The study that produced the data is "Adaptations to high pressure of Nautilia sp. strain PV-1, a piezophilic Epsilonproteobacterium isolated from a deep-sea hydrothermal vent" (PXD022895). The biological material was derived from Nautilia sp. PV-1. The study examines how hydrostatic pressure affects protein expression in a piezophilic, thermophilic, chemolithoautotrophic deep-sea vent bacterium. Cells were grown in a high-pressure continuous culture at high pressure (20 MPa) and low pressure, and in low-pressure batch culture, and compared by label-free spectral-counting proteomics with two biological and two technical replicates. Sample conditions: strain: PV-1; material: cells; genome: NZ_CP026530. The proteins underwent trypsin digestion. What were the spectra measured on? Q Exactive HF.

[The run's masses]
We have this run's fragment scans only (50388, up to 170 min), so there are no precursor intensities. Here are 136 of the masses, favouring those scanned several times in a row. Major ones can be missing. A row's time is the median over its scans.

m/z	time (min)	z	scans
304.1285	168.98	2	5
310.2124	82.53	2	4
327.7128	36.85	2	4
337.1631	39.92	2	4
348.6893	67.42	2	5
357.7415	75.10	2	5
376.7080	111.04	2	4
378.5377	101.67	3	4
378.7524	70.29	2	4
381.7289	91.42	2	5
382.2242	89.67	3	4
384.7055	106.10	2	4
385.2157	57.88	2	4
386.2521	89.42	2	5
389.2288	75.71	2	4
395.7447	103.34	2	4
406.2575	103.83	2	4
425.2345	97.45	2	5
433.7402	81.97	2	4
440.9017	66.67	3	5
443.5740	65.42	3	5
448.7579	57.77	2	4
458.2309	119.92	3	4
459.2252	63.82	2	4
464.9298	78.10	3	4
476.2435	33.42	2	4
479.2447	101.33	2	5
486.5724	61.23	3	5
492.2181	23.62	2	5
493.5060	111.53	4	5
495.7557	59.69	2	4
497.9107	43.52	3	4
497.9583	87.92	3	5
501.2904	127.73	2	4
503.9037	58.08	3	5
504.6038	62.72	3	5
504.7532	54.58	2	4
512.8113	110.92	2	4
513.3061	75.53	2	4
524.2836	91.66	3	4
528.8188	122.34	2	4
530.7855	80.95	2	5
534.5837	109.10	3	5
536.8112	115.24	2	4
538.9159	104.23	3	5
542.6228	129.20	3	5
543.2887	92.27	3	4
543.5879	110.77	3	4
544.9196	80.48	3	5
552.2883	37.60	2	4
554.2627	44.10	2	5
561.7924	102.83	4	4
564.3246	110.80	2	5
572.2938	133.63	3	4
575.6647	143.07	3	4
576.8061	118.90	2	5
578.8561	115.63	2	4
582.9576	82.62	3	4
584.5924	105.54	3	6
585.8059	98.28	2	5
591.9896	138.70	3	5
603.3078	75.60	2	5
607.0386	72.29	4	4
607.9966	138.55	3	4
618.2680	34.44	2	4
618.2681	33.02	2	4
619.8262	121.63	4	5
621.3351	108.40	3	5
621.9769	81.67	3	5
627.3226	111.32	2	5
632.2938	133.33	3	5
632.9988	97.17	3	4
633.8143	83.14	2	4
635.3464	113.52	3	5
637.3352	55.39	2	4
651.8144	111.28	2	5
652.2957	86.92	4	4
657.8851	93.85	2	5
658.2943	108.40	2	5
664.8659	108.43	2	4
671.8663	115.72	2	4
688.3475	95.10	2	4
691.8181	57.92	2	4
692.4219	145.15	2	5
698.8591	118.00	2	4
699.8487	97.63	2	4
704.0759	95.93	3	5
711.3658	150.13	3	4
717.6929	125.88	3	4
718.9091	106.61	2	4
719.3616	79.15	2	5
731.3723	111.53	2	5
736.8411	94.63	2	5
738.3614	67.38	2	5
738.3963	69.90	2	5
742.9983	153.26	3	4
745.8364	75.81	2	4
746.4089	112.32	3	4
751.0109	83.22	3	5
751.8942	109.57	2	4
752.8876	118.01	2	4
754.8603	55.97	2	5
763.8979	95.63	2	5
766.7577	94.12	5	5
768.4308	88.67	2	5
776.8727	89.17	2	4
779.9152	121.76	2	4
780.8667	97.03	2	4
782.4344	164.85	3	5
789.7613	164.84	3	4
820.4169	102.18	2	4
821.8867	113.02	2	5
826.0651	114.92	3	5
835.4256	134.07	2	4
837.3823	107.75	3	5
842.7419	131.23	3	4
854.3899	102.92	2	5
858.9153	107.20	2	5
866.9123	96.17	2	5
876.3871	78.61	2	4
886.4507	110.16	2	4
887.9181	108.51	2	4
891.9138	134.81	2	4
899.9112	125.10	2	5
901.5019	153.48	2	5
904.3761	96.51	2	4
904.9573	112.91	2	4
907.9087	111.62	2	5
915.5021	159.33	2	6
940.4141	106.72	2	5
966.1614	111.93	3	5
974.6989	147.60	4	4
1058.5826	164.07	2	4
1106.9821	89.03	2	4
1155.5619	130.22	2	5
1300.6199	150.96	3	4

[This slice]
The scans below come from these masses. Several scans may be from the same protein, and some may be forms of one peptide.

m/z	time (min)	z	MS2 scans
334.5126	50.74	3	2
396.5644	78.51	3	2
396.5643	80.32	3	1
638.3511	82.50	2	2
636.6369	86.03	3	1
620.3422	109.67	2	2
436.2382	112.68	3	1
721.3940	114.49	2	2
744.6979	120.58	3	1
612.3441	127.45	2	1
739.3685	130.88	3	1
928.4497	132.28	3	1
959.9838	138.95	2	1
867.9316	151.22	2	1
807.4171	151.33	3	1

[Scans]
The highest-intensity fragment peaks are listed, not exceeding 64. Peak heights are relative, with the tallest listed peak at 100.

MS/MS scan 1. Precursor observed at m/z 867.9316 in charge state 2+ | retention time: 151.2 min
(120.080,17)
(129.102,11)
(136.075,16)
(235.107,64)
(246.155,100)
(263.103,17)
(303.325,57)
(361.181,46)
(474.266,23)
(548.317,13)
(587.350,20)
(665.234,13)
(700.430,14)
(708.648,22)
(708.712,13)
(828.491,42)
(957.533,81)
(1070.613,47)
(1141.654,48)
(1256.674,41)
Best hit: DFSEDALEQILIDAR
Conf.: 0.99
Also possible: nothing close
From: tRNA uridine 5-carboxymethylaminomethyl modification enzyme MnmG (mnmG, B9L7W7, Nautilia profundicola)
Explained peaks:
m/z 120.080: imm(F)
m/z 235.107: a2
m/z 246.155: y2
m/z 263.103: b2
m/z 361.181: y3
m/z 474.266: y4
m/z 587.350: y5
m/z 665.234: b6
m/z 700.430: y6
m/z 828.491: y7
m/z 957.533: y8
m/z 1070.613: y9
m/z 1141.654: y10
m/z 1256.674: y11

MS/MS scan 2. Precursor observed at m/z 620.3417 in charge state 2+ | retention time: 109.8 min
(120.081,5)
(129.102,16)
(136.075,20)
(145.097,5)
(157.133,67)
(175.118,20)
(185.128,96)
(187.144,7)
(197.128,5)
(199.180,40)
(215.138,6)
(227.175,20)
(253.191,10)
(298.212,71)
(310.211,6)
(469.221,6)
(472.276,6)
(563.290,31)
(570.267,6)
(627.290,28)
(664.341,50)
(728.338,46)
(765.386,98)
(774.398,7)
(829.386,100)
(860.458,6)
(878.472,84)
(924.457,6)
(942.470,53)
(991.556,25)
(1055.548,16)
Best hit: ALILTTGTFM[+15.9949]R
Conf.: 0.99
Also possible: nothing close
From: tRNA uridine 5-carboxymethylaminomethyl modification enzyme MnmG (mnmG, B9L7W7, Nautilia profundicola)
Explained peaks:
m/z 120.081: imm(F)
m/z 157.133: a2
m/z 175.118: y1
m/z 185.128: b2
m/z 187.144: internal-LT-CO
m/z 197.128: internal-LT-H2O
m/z 199.180: internal-LI-CO
m/z 215.138: internal-LT
m/z 227.175: internal-LI
m/z 298.212: b3
m/z 469.221: y3
m/z 563.290: y5-CH4SO
m/z 570.267: y4
m/z 627.290: y5
m/z 664.341: y6-CH4SO
m/z 728.338: y6
m/z 765.386: y7-CH4SO
m/z 829.386: y7
m/z 878.472: y8-CH4SO
m/z 924.457: y8-H2O
m/z 942.470: y8
m/z 991.556: y9-CH4SO
m/z 1055.548: y9

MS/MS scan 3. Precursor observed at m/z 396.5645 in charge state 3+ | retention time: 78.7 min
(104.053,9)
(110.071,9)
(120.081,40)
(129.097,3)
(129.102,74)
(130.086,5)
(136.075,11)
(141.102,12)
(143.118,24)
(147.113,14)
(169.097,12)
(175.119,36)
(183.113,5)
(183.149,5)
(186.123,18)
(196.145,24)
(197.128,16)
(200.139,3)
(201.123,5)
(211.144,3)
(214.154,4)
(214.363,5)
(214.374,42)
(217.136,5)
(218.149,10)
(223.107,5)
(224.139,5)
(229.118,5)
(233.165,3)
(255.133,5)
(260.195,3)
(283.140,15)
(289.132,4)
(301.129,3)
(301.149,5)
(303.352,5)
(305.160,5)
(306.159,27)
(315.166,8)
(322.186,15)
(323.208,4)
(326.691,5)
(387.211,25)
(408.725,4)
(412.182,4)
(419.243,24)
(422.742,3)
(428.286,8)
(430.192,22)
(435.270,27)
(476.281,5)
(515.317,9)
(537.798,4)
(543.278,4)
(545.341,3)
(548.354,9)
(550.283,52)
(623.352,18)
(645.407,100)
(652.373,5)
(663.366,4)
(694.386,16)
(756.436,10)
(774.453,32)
Best hit: IDGKEPIIFR
Conf.: 0.99
Also possible: nothing close
From: tRNA uridine 5-carboxymethylaminomethyl modification enzyme MnmG (mnmG, B9L7W7, Nautilia profundicola)
Explained peaks:
m/z 120.081: imm(F)
m/z 175.119: y1
m/z 201.123: a2
m/z 229.118: b2
m/z 301.149: internal-DGK
m/z 305.160: y2-NH3
m/z 315.166: internal-GKE
m/z 322.186: y2
m/z 323.208: y5 2+
m/z 430.192: internal-DGKE
m/z 435.270: y3
m/z 537.798: y9 2+
m/z 543.278: b5
m/z 548.354: y4
m/z 645.407: y5
m/z 756.436: y6-H2O
m/z 774.453: y6

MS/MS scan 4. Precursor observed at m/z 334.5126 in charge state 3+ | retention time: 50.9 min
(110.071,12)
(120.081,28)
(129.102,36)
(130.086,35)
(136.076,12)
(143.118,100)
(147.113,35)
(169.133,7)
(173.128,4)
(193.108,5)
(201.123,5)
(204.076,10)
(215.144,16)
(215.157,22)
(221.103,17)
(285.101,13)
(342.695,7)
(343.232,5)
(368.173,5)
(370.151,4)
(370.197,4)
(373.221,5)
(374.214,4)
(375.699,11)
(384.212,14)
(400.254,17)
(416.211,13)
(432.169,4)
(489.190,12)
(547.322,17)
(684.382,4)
Best hit: GIM[+15.9949]HFGPVK
Conf.: 0.99
Also possible: nothing close
From: tRNA uridine 5-carboxymethylaminomethyl modification enzyme MnmG (mnmG, B9L7W7, Nautilia profundicola)
Explained peaks:
m/z 110.071: imm(H)
m/z 120.081: imm(F)
m/z 129.102: y1-H2O
m/z 130.086: y1-NH3
m/z 143.118: a2
m/z 147.113: y1
m/z 285.101: internal-M[+15.9949]H
m/z 342.695: y6 2+
m/z 343.232: y3
m/z 384.212: y7-CH4SO 2+
m/z 400.254: y4
m/z 416.211: y7 2+
m/z 432.169: internal-M[+15.9949]HF
m/z 489.190: internal-M[+15.9949]HFG
m/z 547.322: y5
m/z 684.382: y6

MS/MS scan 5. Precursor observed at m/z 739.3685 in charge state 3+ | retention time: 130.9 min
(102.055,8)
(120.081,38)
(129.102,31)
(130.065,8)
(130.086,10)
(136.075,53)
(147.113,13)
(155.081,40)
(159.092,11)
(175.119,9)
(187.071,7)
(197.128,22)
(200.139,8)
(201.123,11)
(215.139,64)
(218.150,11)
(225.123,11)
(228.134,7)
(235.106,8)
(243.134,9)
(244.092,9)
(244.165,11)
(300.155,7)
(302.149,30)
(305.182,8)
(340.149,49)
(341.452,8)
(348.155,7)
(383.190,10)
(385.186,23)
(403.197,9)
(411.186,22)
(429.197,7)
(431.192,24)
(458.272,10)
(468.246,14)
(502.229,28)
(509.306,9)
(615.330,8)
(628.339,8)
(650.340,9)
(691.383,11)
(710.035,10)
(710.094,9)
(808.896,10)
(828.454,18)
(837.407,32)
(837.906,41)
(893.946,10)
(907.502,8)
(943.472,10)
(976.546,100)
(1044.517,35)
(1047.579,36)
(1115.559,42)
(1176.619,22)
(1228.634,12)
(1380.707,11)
Best hit: EIDALGGEMALATDHAGIQFR isolated at M+1
Conf.: 0.99
Also possible: nothing close
From: tRNA uridine 5-carboxymethylaminomethyl modification enzyme MnmG (mnmG, B9L7W7, Nautilia profundicola)
Explained peaks:
m/z 102.055: a1
m/z 120.081: imm(F)
m/z 175.119: y1
m/z 215.139: a2
m/z 225.123: b2-H2O
m/z 228.134: internal-LGG
m/z 243.134: b2
m/z 244.092: internal-GGE
m/z 300.155: internal-IDA
m/z 340.149: b3-H2O
m/z 411.186: b4-H2O
m/z 429.197: b4
m/z 650.340: y12 2+
m/z 691.383: y6
m/z 808.896: y15 2+
m/z 828.454: y7
m/z 837.407: y16 2+
m/z 837.906: y16 2+ isotope
m/z 893.946: y17 2+
m/z 943.472: y8
m/z 1044.517: y9
m/z 1115.559: y10
m/z 1228.634: y11

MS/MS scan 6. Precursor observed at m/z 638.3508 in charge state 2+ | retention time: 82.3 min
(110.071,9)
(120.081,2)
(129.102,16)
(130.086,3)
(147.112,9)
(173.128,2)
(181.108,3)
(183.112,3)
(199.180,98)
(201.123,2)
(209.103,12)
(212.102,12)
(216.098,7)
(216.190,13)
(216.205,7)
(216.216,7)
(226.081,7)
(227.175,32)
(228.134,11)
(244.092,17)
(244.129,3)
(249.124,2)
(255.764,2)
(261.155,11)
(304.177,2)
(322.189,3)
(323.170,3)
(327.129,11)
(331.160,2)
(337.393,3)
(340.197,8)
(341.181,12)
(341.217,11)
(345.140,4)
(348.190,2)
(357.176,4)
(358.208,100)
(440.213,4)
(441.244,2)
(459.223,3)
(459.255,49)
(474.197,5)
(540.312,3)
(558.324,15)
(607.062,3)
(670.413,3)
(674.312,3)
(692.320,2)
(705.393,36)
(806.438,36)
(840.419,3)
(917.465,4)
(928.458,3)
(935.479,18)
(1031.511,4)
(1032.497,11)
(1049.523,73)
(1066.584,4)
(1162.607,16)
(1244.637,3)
Best hit: ILNETFVTPNK
Conf.: 0.99
Also possible: nothing close
From: tRNA uridine 5-carboxymethylaminomethyl modification enzyme MnmG (mnmG, B9L7W7, Nautilia profundicola)
Explained peaks:
m/z 120.081: imm(F)
m/z 129.102: y1-H2O
m/z 130.086: y1-NH3
m/z 147.112: y1
m/z 173.128: internal-VT-CO
m/z 183.112: internal-VT-H2O
m/z 199.180: a2
m/z 201.123: internal-VT
m/z 212.102: internal-PN
m/z 216.098: internal-NE-CO
m/z 226.081: internal-NE-H2O
m/z 227.175: b2
m/z 228.134: internal-LN
m/z 244.092: internal-NE
m/z 244.129: y2-NH3
m/z 249.124: internal-TF
m/z 261.155: y2
m/z 327.129: internal-NET-H2O
m/z 340.197: y3-H2O
m/z 341.181: y3-NH3
m/z 341.217: b3
m/z 345.140: internal-NET
m/z 348.190: internal-TFV
m/z 357.176: internal-LNE
m/z 358.208: y3
m/z 441.244: y4-H2O
m/z 459.255: y4
m/z 540.312: y5-H2O
m/z 558.324: y5
m/z 705.393: y6
m/z 806.438: y7
m/z 917.465: y8-H2O
m/z 935.479: y8
m/z 1031.511: y9-H2O
m/z 1032.497: y9-NH3
m/z 1049.523: y9
m/z 1162.607: y10

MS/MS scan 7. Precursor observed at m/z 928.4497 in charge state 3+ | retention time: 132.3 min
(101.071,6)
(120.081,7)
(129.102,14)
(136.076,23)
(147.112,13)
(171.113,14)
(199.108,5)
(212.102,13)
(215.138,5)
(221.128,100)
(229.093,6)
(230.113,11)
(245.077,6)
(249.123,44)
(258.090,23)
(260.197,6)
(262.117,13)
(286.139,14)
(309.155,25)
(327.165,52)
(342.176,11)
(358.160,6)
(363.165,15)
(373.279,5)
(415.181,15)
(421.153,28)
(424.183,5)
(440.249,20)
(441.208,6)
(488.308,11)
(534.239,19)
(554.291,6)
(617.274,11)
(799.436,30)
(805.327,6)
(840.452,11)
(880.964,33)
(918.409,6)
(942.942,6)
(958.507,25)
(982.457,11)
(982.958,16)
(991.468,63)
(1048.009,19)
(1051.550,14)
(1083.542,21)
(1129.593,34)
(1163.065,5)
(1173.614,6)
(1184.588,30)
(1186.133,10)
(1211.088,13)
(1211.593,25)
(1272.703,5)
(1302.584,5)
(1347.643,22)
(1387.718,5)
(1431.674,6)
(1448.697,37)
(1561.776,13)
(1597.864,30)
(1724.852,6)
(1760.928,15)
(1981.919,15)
Best hit: TFNPTQLPC[+57.0215]YITYTNENTHDIIK
Conf.: 0.99
Also possible: nothing close
From: tRNA uridine 5-carboxymethylaminomethyl modification enzyme MnmG (mnmG, B9L7W7, Nautilia profundicola)
Explained peaks:
m/z 101.071: imm(Q)
m/z 120.081: imm(F)
m/z 129.102: y1-H2O
m/z 136.076: imm(Y)
m/z 147.112: y1
m/z 171.113: internal-PT-CO
m/z 199.108: internal-PT
m/z 212.102: internal-NP
m/z 215.138: internal-IT
m/z 221.128: a2
m/z 230.113: internal-TQ
m/z 249.123: b2
m/z 258.090: internal-PC[+57.0215]
m/z 260.197: y2
m/z 262.117: internal-FN
m/z 309.155: internal-PTQ-H2O
m/z 327.165: internal-PTQ
m/z 363.165: b3
m/z 373.279: y3
m/z 421.153: internal-PC[+57.0215]Y
m/z 440.249: internal-PTQL
m/z 441.208: internal-NPTQ
m/z 488.308: y4
m/z 534.239: internal-LPC[+57.0215]Y
m/z 840.452: y7
m/z 942.942: y15 2+
m/z 982.457: y16-H2O 2+
m/z 982.958: y16-NH3 2+
m/z 991.468: y16 2+
m/z 1048.009: y17 2+
m/z 1083.542: y9
m/z 1184.588: y10
m/z 1211.088: y20 2+
m/z 1211.593: y20 2+ isotope
m/z 1347.643: y11
m/z 1431.674: y12-NH3
m/z 1448.697: y12
m/z 1561.776: y13
m/z 1724.852: y14
m/z 1981.919: y16

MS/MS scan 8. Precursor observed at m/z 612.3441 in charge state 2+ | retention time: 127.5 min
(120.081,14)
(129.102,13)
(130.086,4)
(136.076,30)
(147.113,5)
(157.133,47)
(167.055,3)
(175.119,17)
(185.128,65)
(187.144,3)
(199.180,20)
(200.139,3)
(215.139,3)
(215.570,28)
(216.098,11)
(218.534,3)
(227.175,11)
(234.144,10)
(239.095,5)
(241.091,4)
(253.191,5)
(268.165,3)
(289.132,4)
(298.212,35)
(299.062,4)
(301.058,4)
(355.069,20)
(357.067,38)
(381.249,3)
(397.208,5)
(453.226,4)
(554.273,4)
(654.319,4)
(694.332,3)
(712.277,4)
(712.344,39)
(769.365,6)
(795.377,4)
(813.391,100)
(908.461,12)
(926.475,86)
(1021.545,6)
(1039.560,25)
Against scan 2, the neutral mass is about 16.00 Da lighter. Shared peaks include that scan's b2, b3 and y1. Shifted by that mass: scan 2's y3 to 453.226, y4 to 554.273, y6 to 712.344, y7 to 813.391, y8 to 926.475.
Best hit: ALILTTGTFMR
Conf.: 0.99
Also possible: nothing close
From: tRNA uridine 5-carboxymethylaminomethyl modification enzyme MnmG (mnmG, B9L7W7, Nautilia profundicola)
Explained peaks:
m/z 120.081: imm(F)
m/z 157.133: a2
m/z 175.119: y1
m/z 185.128: b2
m/z 187.144: internal-LT-CO
m/z 199.180: internal-LI-CO
m/z 215.139: internal-LT
m/z 227.175: internal-LI
m/z 289.132: y2-NH3
m/z 298.212: b3
m/z 453.226: y3
m/z 554.273: y4
m/z 694.332: y6-H2O
m/z 712.344: y6
m/z 795.377: y7-H2O
m/z 813.391: y7
m/z 908.461: y8-H2O
m/z 926.475: y8
m/z 1021.545: y9-H2O
m/z 1039.560: y9

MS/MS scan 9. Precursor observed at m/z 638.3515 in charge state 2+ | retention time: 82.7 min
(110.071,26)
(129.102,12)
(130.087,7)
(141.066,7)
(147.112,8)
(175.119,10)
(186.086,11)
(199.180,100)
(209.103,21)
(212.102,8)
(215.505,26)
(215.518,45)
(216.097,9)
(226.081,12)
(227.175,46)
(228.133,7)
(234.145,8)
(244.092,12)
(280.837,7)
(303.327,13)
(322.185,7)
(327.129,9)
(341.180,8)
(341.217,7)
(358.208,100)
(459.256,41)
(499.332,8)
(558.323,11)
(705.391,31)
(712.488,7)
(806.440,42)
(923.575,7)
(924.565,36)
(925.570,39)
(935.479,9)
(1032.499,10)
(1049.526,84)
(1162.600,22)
The same precursor as scan 6 and at about the same time. The peaks in common include scan 6's y3, y4, y5, y6, y7, y8, y9 and y10.
Best hit: ILNETFVTPNK
Conf.: 0.99
Also possible: nothing close
From: tRNA uridine 5-carboxymethylaminomethyl modification enzyme MnmG (mnmG, B9L7W7, Nautilia profundicola)
Explained peaks:
m/z 129.102: y1-H2O
m/z 130.087: y1-NH3
m/z 147.112: y1
m/z 199.180: a2
m/z 212.102: internal-PN
m/z 216.097: internal-NE-CO
m/z 226.081: internal-NE-H2O
m/z 227.175: b2
m/z 228.133: internal-LN
m/z 244.092: internal-NE
m/z 341.180: y3-NH3
m/z 341.217: b3
m/z 358.208: y3
m/z 459.256: y4
m/z 558.323: y5
m/z 705.391: y6
m/z 806.440: y7
m/z 935.479: y8
m/z 1032.499: y9-NH3
m/z 1049.526: y9
m/z 1162.600: y10

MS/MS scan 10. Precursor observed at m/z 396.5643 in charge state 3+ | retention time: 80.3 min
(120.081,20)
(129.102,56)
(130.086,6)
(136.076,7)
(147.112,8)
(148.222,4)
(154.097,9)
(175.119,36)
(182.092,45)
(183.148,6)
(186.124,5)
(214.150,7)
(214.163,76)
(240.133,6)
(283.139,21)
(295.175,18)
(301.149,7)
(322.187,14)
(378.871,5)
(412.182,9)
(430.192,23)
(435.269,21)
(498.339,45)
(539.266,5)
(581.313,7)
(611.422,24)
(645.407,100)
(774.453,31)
The same precursor as scan 3, but 2 min later. Recurring here: scan 3's y1, y2, y3, y5 and y6.
Best hit: IDGKEPIIFR
Conf.: 0.99
Also possible: nothing close
From: tRNA uridine 5-carboxymethylaminomethyl modification enzyme MnmG (mnmG, B9L7W7, Nautilia profundicola)
Explained peaks:
m/z 120.081: imm(F)
m/z 175.119: y1
m/z 301.149: internal-DGK
m/z 322.187: y2
m/z 430.192: internal-DGKE
m/z 435.269: y3
m/z 645.407: y5
m/z 774.453: y6

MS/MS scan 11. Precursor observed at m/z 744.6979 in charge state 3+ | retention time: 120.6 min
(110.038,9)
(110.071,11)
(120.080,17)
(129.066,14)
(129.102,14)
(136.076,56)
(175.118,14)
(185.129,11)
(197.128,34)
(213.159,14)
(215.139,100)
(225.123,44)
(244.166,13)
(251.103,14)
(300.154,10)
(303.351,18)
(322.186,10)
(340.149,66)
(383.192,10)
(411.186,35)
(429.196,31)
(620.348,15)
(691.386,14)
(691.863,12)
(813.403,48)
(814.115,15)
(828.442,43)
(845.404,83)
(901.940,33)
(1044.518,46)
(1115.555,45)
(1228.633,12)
Best hit: EIDALGGEM[+15.9949]ALATDHAGIQFR isolated at M+1
Conf.: 0.99
Also possible: nothing close
From: tRNA uridine 5-carboxymethylaminomethyl modification enzyme MnmG (mnmG, B9L7W7, Nautilia profundicola)
Explained peaks:
m/z 110.071: imm(H)
m/z 120.080: imm(F)
m/z 129.066: internal-AG
m/z 175.118: y1
m/z 185.129: internal-AL
m/z 215.139: a2
m/z 225.123: b2-H2O
m/z 300.154: internal-IDA
m/z 322.186: y2
m/z 340.149: b3-H2O
m/z 411.186: b4-H2O
m/z 429.196: b4
m/z 620.348: y5
m/z 691.386: y6
m/z 813.403: y16-CH4SO 2+
m/z 828.442: y7
m/z 845.404: y16 2+
m/z 901.940: y17 2+
m/z 1044.518: y9
m/z 1115.555: y10
m/z 1228.633: y11

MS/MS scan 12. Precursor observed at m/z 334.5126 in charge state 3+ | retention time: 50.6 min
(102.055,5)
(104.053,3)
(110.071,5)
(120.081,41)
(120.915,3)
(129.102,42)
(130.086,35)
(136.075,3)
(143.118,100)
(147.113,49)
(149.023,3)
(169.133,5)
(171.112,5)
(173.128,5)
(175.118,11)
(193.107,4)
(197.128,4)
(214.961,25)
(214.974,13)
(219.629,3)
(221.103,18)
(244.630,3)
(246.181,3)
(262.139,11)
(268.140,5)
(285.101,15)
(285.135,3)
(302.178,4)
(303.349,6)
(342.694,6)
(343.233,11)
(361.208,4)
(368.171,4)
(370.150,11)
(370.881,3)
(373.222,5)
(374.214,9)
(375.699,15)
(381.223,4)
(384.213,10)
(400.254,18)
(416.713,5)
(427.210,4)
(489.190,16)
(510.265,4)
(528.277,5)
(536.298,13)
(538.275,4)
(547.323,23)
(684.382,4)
The same precursor as scan 4 and at about the same time. The peaks in common include scan 4's y1, y3, y4, y5, y6 and y6 2+.
Best hit: GIM[+15.9949]HFGPVK
Conf.: 0.99
Also possible: nothing close
From: tRNA uridine 5-carboxymethylaminomethyl modification enzyme MnmG (mnmG, B9L7W7, Nautilia profundicola)
Explained peaks:
m/z 104.053: imm(M)
m/z 110.071: imm(H)
m/z 120.081: imm(F)
m/z 129.102: y1-H2O
m/z 130.086: y1-NH3
m/z 143.118: a2
m/z 147.113: y1
m/z 169.133: internal-PV-CO
m/z 171.112: b2
m/z 197.128: internal-PV
m/z 246.181: y2
m/z 285.101: internal-M[+15.9949]H
m/z 285.135: internal-HF
m/z 342.694: y6 2+
m/z 343.233: y3
m/z 400.254: y4
m/z 489.190: internal-M[+15.9949]HFG
m/z 538.275: b5-CH4SO
m/z 547.323: y5
m/z 684.382: y6

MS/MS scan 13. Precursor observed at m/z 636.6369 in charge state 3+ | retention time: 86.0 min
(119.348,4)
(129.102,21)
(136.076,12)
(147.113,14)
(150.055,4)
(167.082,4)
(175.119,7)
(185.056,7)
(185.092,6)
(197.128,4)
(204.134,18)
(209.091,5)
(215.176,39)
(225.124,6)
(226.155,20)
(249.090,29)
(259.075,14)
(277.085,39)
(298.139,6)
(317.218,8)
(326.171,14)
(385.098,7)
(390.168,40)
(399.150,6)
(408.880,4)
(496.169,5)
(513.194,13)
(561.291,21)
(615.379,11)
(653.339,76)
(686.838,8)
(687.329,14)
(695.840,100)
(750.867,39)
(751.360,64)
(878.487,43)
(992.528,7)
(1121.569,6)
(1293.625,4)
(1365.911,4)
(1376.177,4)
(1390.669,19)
Best hit: M[+15.9949]EIQPGDENPKPFSFR
Conf.: 0.99
Also possible: nothing close
From: tRNA uridine 5-carboxymethylaminomethyl modification enzyme MnmG (mnmG, B9L7W7, Nautilia profundicola)
Explained peaks:
m/z 175.119: y1
m/z 226.155: internal-PK
m/z 249.090: a2
m/z 259.075: b2-H2O
m/z 277.085: b2
m/z 326.171: b3-CH4SO
m/z 390.168: b3
m/z 399.150: internal-PGDE
m/z 513.194: internal-PGDEN
m/z 561.291: y9 2+
m/z 653.339: y5
m/z 686.838: y12-H2O 2+
m/z 687.329: y12-NH3 2+
m/z 695.840: y12 2+
m/z 750.867: y13-H2O 2+
m/z 751.360: y13-NH3 2+
m/z 878.487: y7
m/z 992.528: y8
m/z 1121.569: y9
m/z 1293.625: y11
m/z 1390.669: y12

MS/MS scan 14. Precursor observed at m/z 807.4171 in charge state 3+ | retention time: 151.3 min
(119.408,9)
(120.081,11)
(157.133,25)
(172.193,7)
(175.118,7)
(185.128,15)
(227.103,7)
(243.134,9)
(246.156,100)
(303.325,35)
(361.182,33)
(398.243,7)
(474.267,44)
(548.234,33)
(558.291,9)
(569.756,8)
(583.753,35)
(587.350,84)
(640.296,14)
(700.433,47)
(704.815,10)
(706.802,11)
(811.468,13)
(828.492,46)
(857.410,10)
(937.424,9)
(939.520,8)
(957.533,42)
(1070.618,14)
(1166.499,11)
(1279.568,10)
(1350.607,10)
Against scan 1, this peptide measures about 685.38 Da heavier. The peaks in common include scan 1's y2, y3, y4, y5, y6, y7, y8 and y9. Shifted by that mass: that scan's b6 to 1350.607 (b12 here).
Best hit: LAPEFKDFSEDALEQILIDAR
Conf.: 0.99
Also possible: nothing close
From: tRNA uridine 5-carboxymethylaminomethyl modification enzyme MnmG (mnmG, B9L7W7, Nautilia profundicola)
Explained peaks:
m/z 120.081: imm(F)
m/z 157.133: a2
m/z 175.118: y1
m/z 185.128: b2
m/z 227.103: internal-PE
m/z 243.134: internal-LE
m/z 246.156: y2
m/z 361.182: y3
m/z 474.267: y4
m/z 558.291: b5
m/z 587.350: y5
m/z 640.296: b11 2+
m/z 700.433: y6
m/z 811.468: y7-NH3
m/z 828.492: y7
m/z 939.520: y8-H2O
m/z 957.533: y8
m/z 1070.618: y9
m/z 1350.607: b12

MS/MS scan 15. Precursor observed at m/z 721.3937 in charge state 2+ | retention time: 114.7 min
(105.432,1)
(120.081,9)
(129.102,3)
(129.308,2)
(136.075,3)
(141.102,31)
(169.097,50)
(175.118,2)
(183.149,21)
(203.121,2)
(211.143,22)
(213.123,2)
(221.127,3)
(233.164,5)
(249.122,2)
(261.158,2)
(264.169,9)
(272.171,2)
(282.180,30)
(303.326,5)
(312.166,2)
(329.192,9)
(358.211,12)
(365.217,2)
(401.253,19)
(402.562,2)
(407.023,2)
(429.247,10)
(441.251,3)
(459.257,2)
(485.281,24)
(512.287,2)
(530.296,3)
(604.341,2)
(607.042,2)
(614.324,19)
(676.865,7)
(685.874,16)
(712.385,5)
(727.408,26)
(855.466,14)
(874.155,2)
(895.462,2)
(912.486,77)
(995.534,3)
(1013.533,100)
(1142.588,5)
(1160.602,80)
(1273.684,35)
Best hit: APLFTGQIEGVGPR
Conf.: 0.99
Also possible: nothing close
From: tRNA uridine 5-carboxymethylaminomethyl modification enzyme MnmG (mnmG, B9L7W7, Nautilia profundicola)
Explained peaks:
m/z 120.081: imm(F)
m/z 141.102: a2
m/z 169.097: b2
m/z 175.118: y1
m/z 183.149: internal-PL-CO
m/z 211.143: internal-PL
m/z 221.127: internal-FT-CO
m/z 233.164: internal-LF-CO
m/z 249.122: internal-FT
m/z 261.158: internal-LF
m/z 264.169: b3-H2O
m/z 272.171: y2
m/z 282.180: b3
m/z 312.166: y3-NH3
m/z 329.192: y3
m/z 358.211: internal-PLF
m/z 401.253: a4
m/z 429.247: b4
m/z 459.257: internal-PLFT
m/z 485.281: y5
m/z 512.287: b5-H2O
m/z 530.296: b5
m/z 614.324: y6
m/z 676.865: y13-H2O 2+
m/z 685.874: y13 2+
m/z 712.385: precursor-H2O 2+
m/z 727.408: y7
m/z 855.466: y8
m/z 895.462: y9-NH3
m/z 912.486: y9
m/z 1013.533: y10
m/z 1142.588: y11-H2O
m/z 1160.602: y11
m/z 1273.684: y12

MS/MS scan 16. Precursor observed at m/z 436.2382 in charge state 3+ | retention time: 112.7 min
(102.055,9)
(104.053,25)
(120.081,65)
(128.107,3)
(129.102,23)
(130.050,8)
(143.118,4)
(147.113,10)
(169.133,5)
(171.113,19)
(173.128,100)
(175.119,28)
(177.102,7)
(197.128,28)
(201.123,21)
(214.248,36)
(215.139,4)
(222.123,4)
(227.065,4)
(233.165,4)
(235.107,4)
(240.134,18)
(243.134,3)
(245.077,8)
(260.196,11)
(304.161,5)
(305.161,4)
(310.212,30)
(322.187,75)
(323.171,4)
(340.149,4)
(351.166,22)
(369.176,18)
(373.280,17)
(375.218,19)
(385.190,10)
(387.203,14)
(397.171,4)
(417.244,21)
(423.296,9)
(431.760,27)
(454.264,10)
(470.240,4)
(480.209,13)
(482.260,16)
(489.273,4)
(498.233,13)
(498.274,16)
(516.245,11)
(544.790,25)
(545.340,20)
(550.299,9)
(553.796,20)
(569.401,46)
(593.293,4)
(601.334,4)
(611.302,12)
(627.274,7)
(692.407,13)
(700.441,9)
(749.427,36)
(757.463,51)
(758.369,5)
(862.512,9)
Best hit: SLEDLGFKLER
Conf.: 0.99
Also possible: nothing close
From: tRNA uridine 5-carboxymethylaminomethyl modification enzyme MnmG (mnmG, B9L7W7, Nautilia profundicola)
Explained peaks:
m/z 102.055: imm(E)
m/z 120.081: imm(F)
m/z 173.128: a2
m/z 175.119: y1
m/z 201.123: b2
m/z 304.161: y2
m/z 375.218: y6 2+
m/z 417.244: y3
m/z 431.760: y7 2+
m/z 489.273: y8 2+
m/z 544.790: y9-H2O 2+
m/z 545.340: y4
m/z 553.796: y9 2+
m/z 601.334: y10-H2O 2+
m/z 692.407: y5
m/z 749.427: y6
m/z 862.512: y7

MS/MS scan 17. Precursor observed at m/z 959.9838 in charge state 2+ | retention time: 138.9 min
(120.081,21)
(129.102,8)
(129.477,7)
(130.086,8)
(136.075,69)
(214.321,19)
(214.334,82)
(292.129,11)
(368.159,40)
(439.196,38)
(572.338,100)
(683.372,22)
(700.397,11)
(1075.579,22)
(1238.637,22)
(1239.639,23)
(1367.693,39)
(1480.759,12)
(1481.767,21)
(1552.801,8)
Best hit: FGYAIEYDFIQPTNLK
Conf.: 0.90
Also possible: nothing close
From: tRNA uridine 5-carboxymethylaminomethyl modification enzyme MnmG (mnmG, B9L7W7, Nautilia profundicola)
Explained peaks:
m/z 120.081: imm(F)
m/z 129.102: y1-H2O
m/z 130.086: y1-NH3
m/z 136.075: imm(Y)
m/z 292.129: internal-GYA
m/z 368.159: b3
m/z 439.196: b4
m/z 572.338: y5
m/z 683.372: y6-NH3
m/z 700.397: y6
m/z 1075.579: y9
m/z 1238.637: y10
m/z 1239.639: y10 isotope
m/z 1480.759: y12
m/z 1481.767: y12 isotope

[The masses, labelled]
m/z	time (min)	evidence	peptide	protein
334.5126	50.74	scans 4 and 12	GIM[+15.9949]HFGPVK	mnmG
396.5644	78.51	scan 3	IDGKEPIIFR	mnmG
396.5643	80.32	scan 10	IDGKEPIIFR	mnmG
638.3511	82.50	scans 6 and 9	ILNETFVTPNK	mnmG
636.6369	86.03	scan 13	M[+15.9949]EIQPGDENPKPFSFR	mnmG
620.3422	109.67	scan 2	ALILTTGTFM[+15.9949]R	mnmG
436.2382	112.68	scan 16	SLEDLGFKLER	mnmG
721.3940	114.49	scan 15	APLFTGQIEGVGPR	mnmG
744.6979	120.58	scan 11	EIDALGGEM[+15.9949]ALATDHAGIQFR isolated at M+1	mnmG
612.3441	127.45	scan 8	ALILTTGTFMR	mnmG
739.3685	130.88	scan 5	EIDALGGEMALATDHAGIQFR isolated at M+1	mnmG
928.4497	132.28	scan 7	TFNPTQLPC[+57.0215]YITYTNENTHDIIK	mnmG
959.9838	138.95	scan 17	FGYAIEYDFIQPTNLK	mnmG
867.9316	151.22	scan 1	DFSEDALEQILIDAR	mnmG
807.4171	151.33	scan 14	LAPEFKDFSEDALEQILIDAR	mnmG

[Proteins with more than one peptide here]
- Scans 1, 2, 3, 4, 5, 6, 7, 8, 9, 10, 11, 12, 13, 14, 15, 16 and 17: 12 peptides of tRNA uridine 5-carboxymethylaminomethyl modification enzyme MnmG (mnmG, B9L7W7, Nautilia profundicola). These scans cover residues 59-79, 147-166, 183-193, 212-227, 232-254, 260-273, 337-352, 393-402, 477-487 and 524-544 of its 623 residues.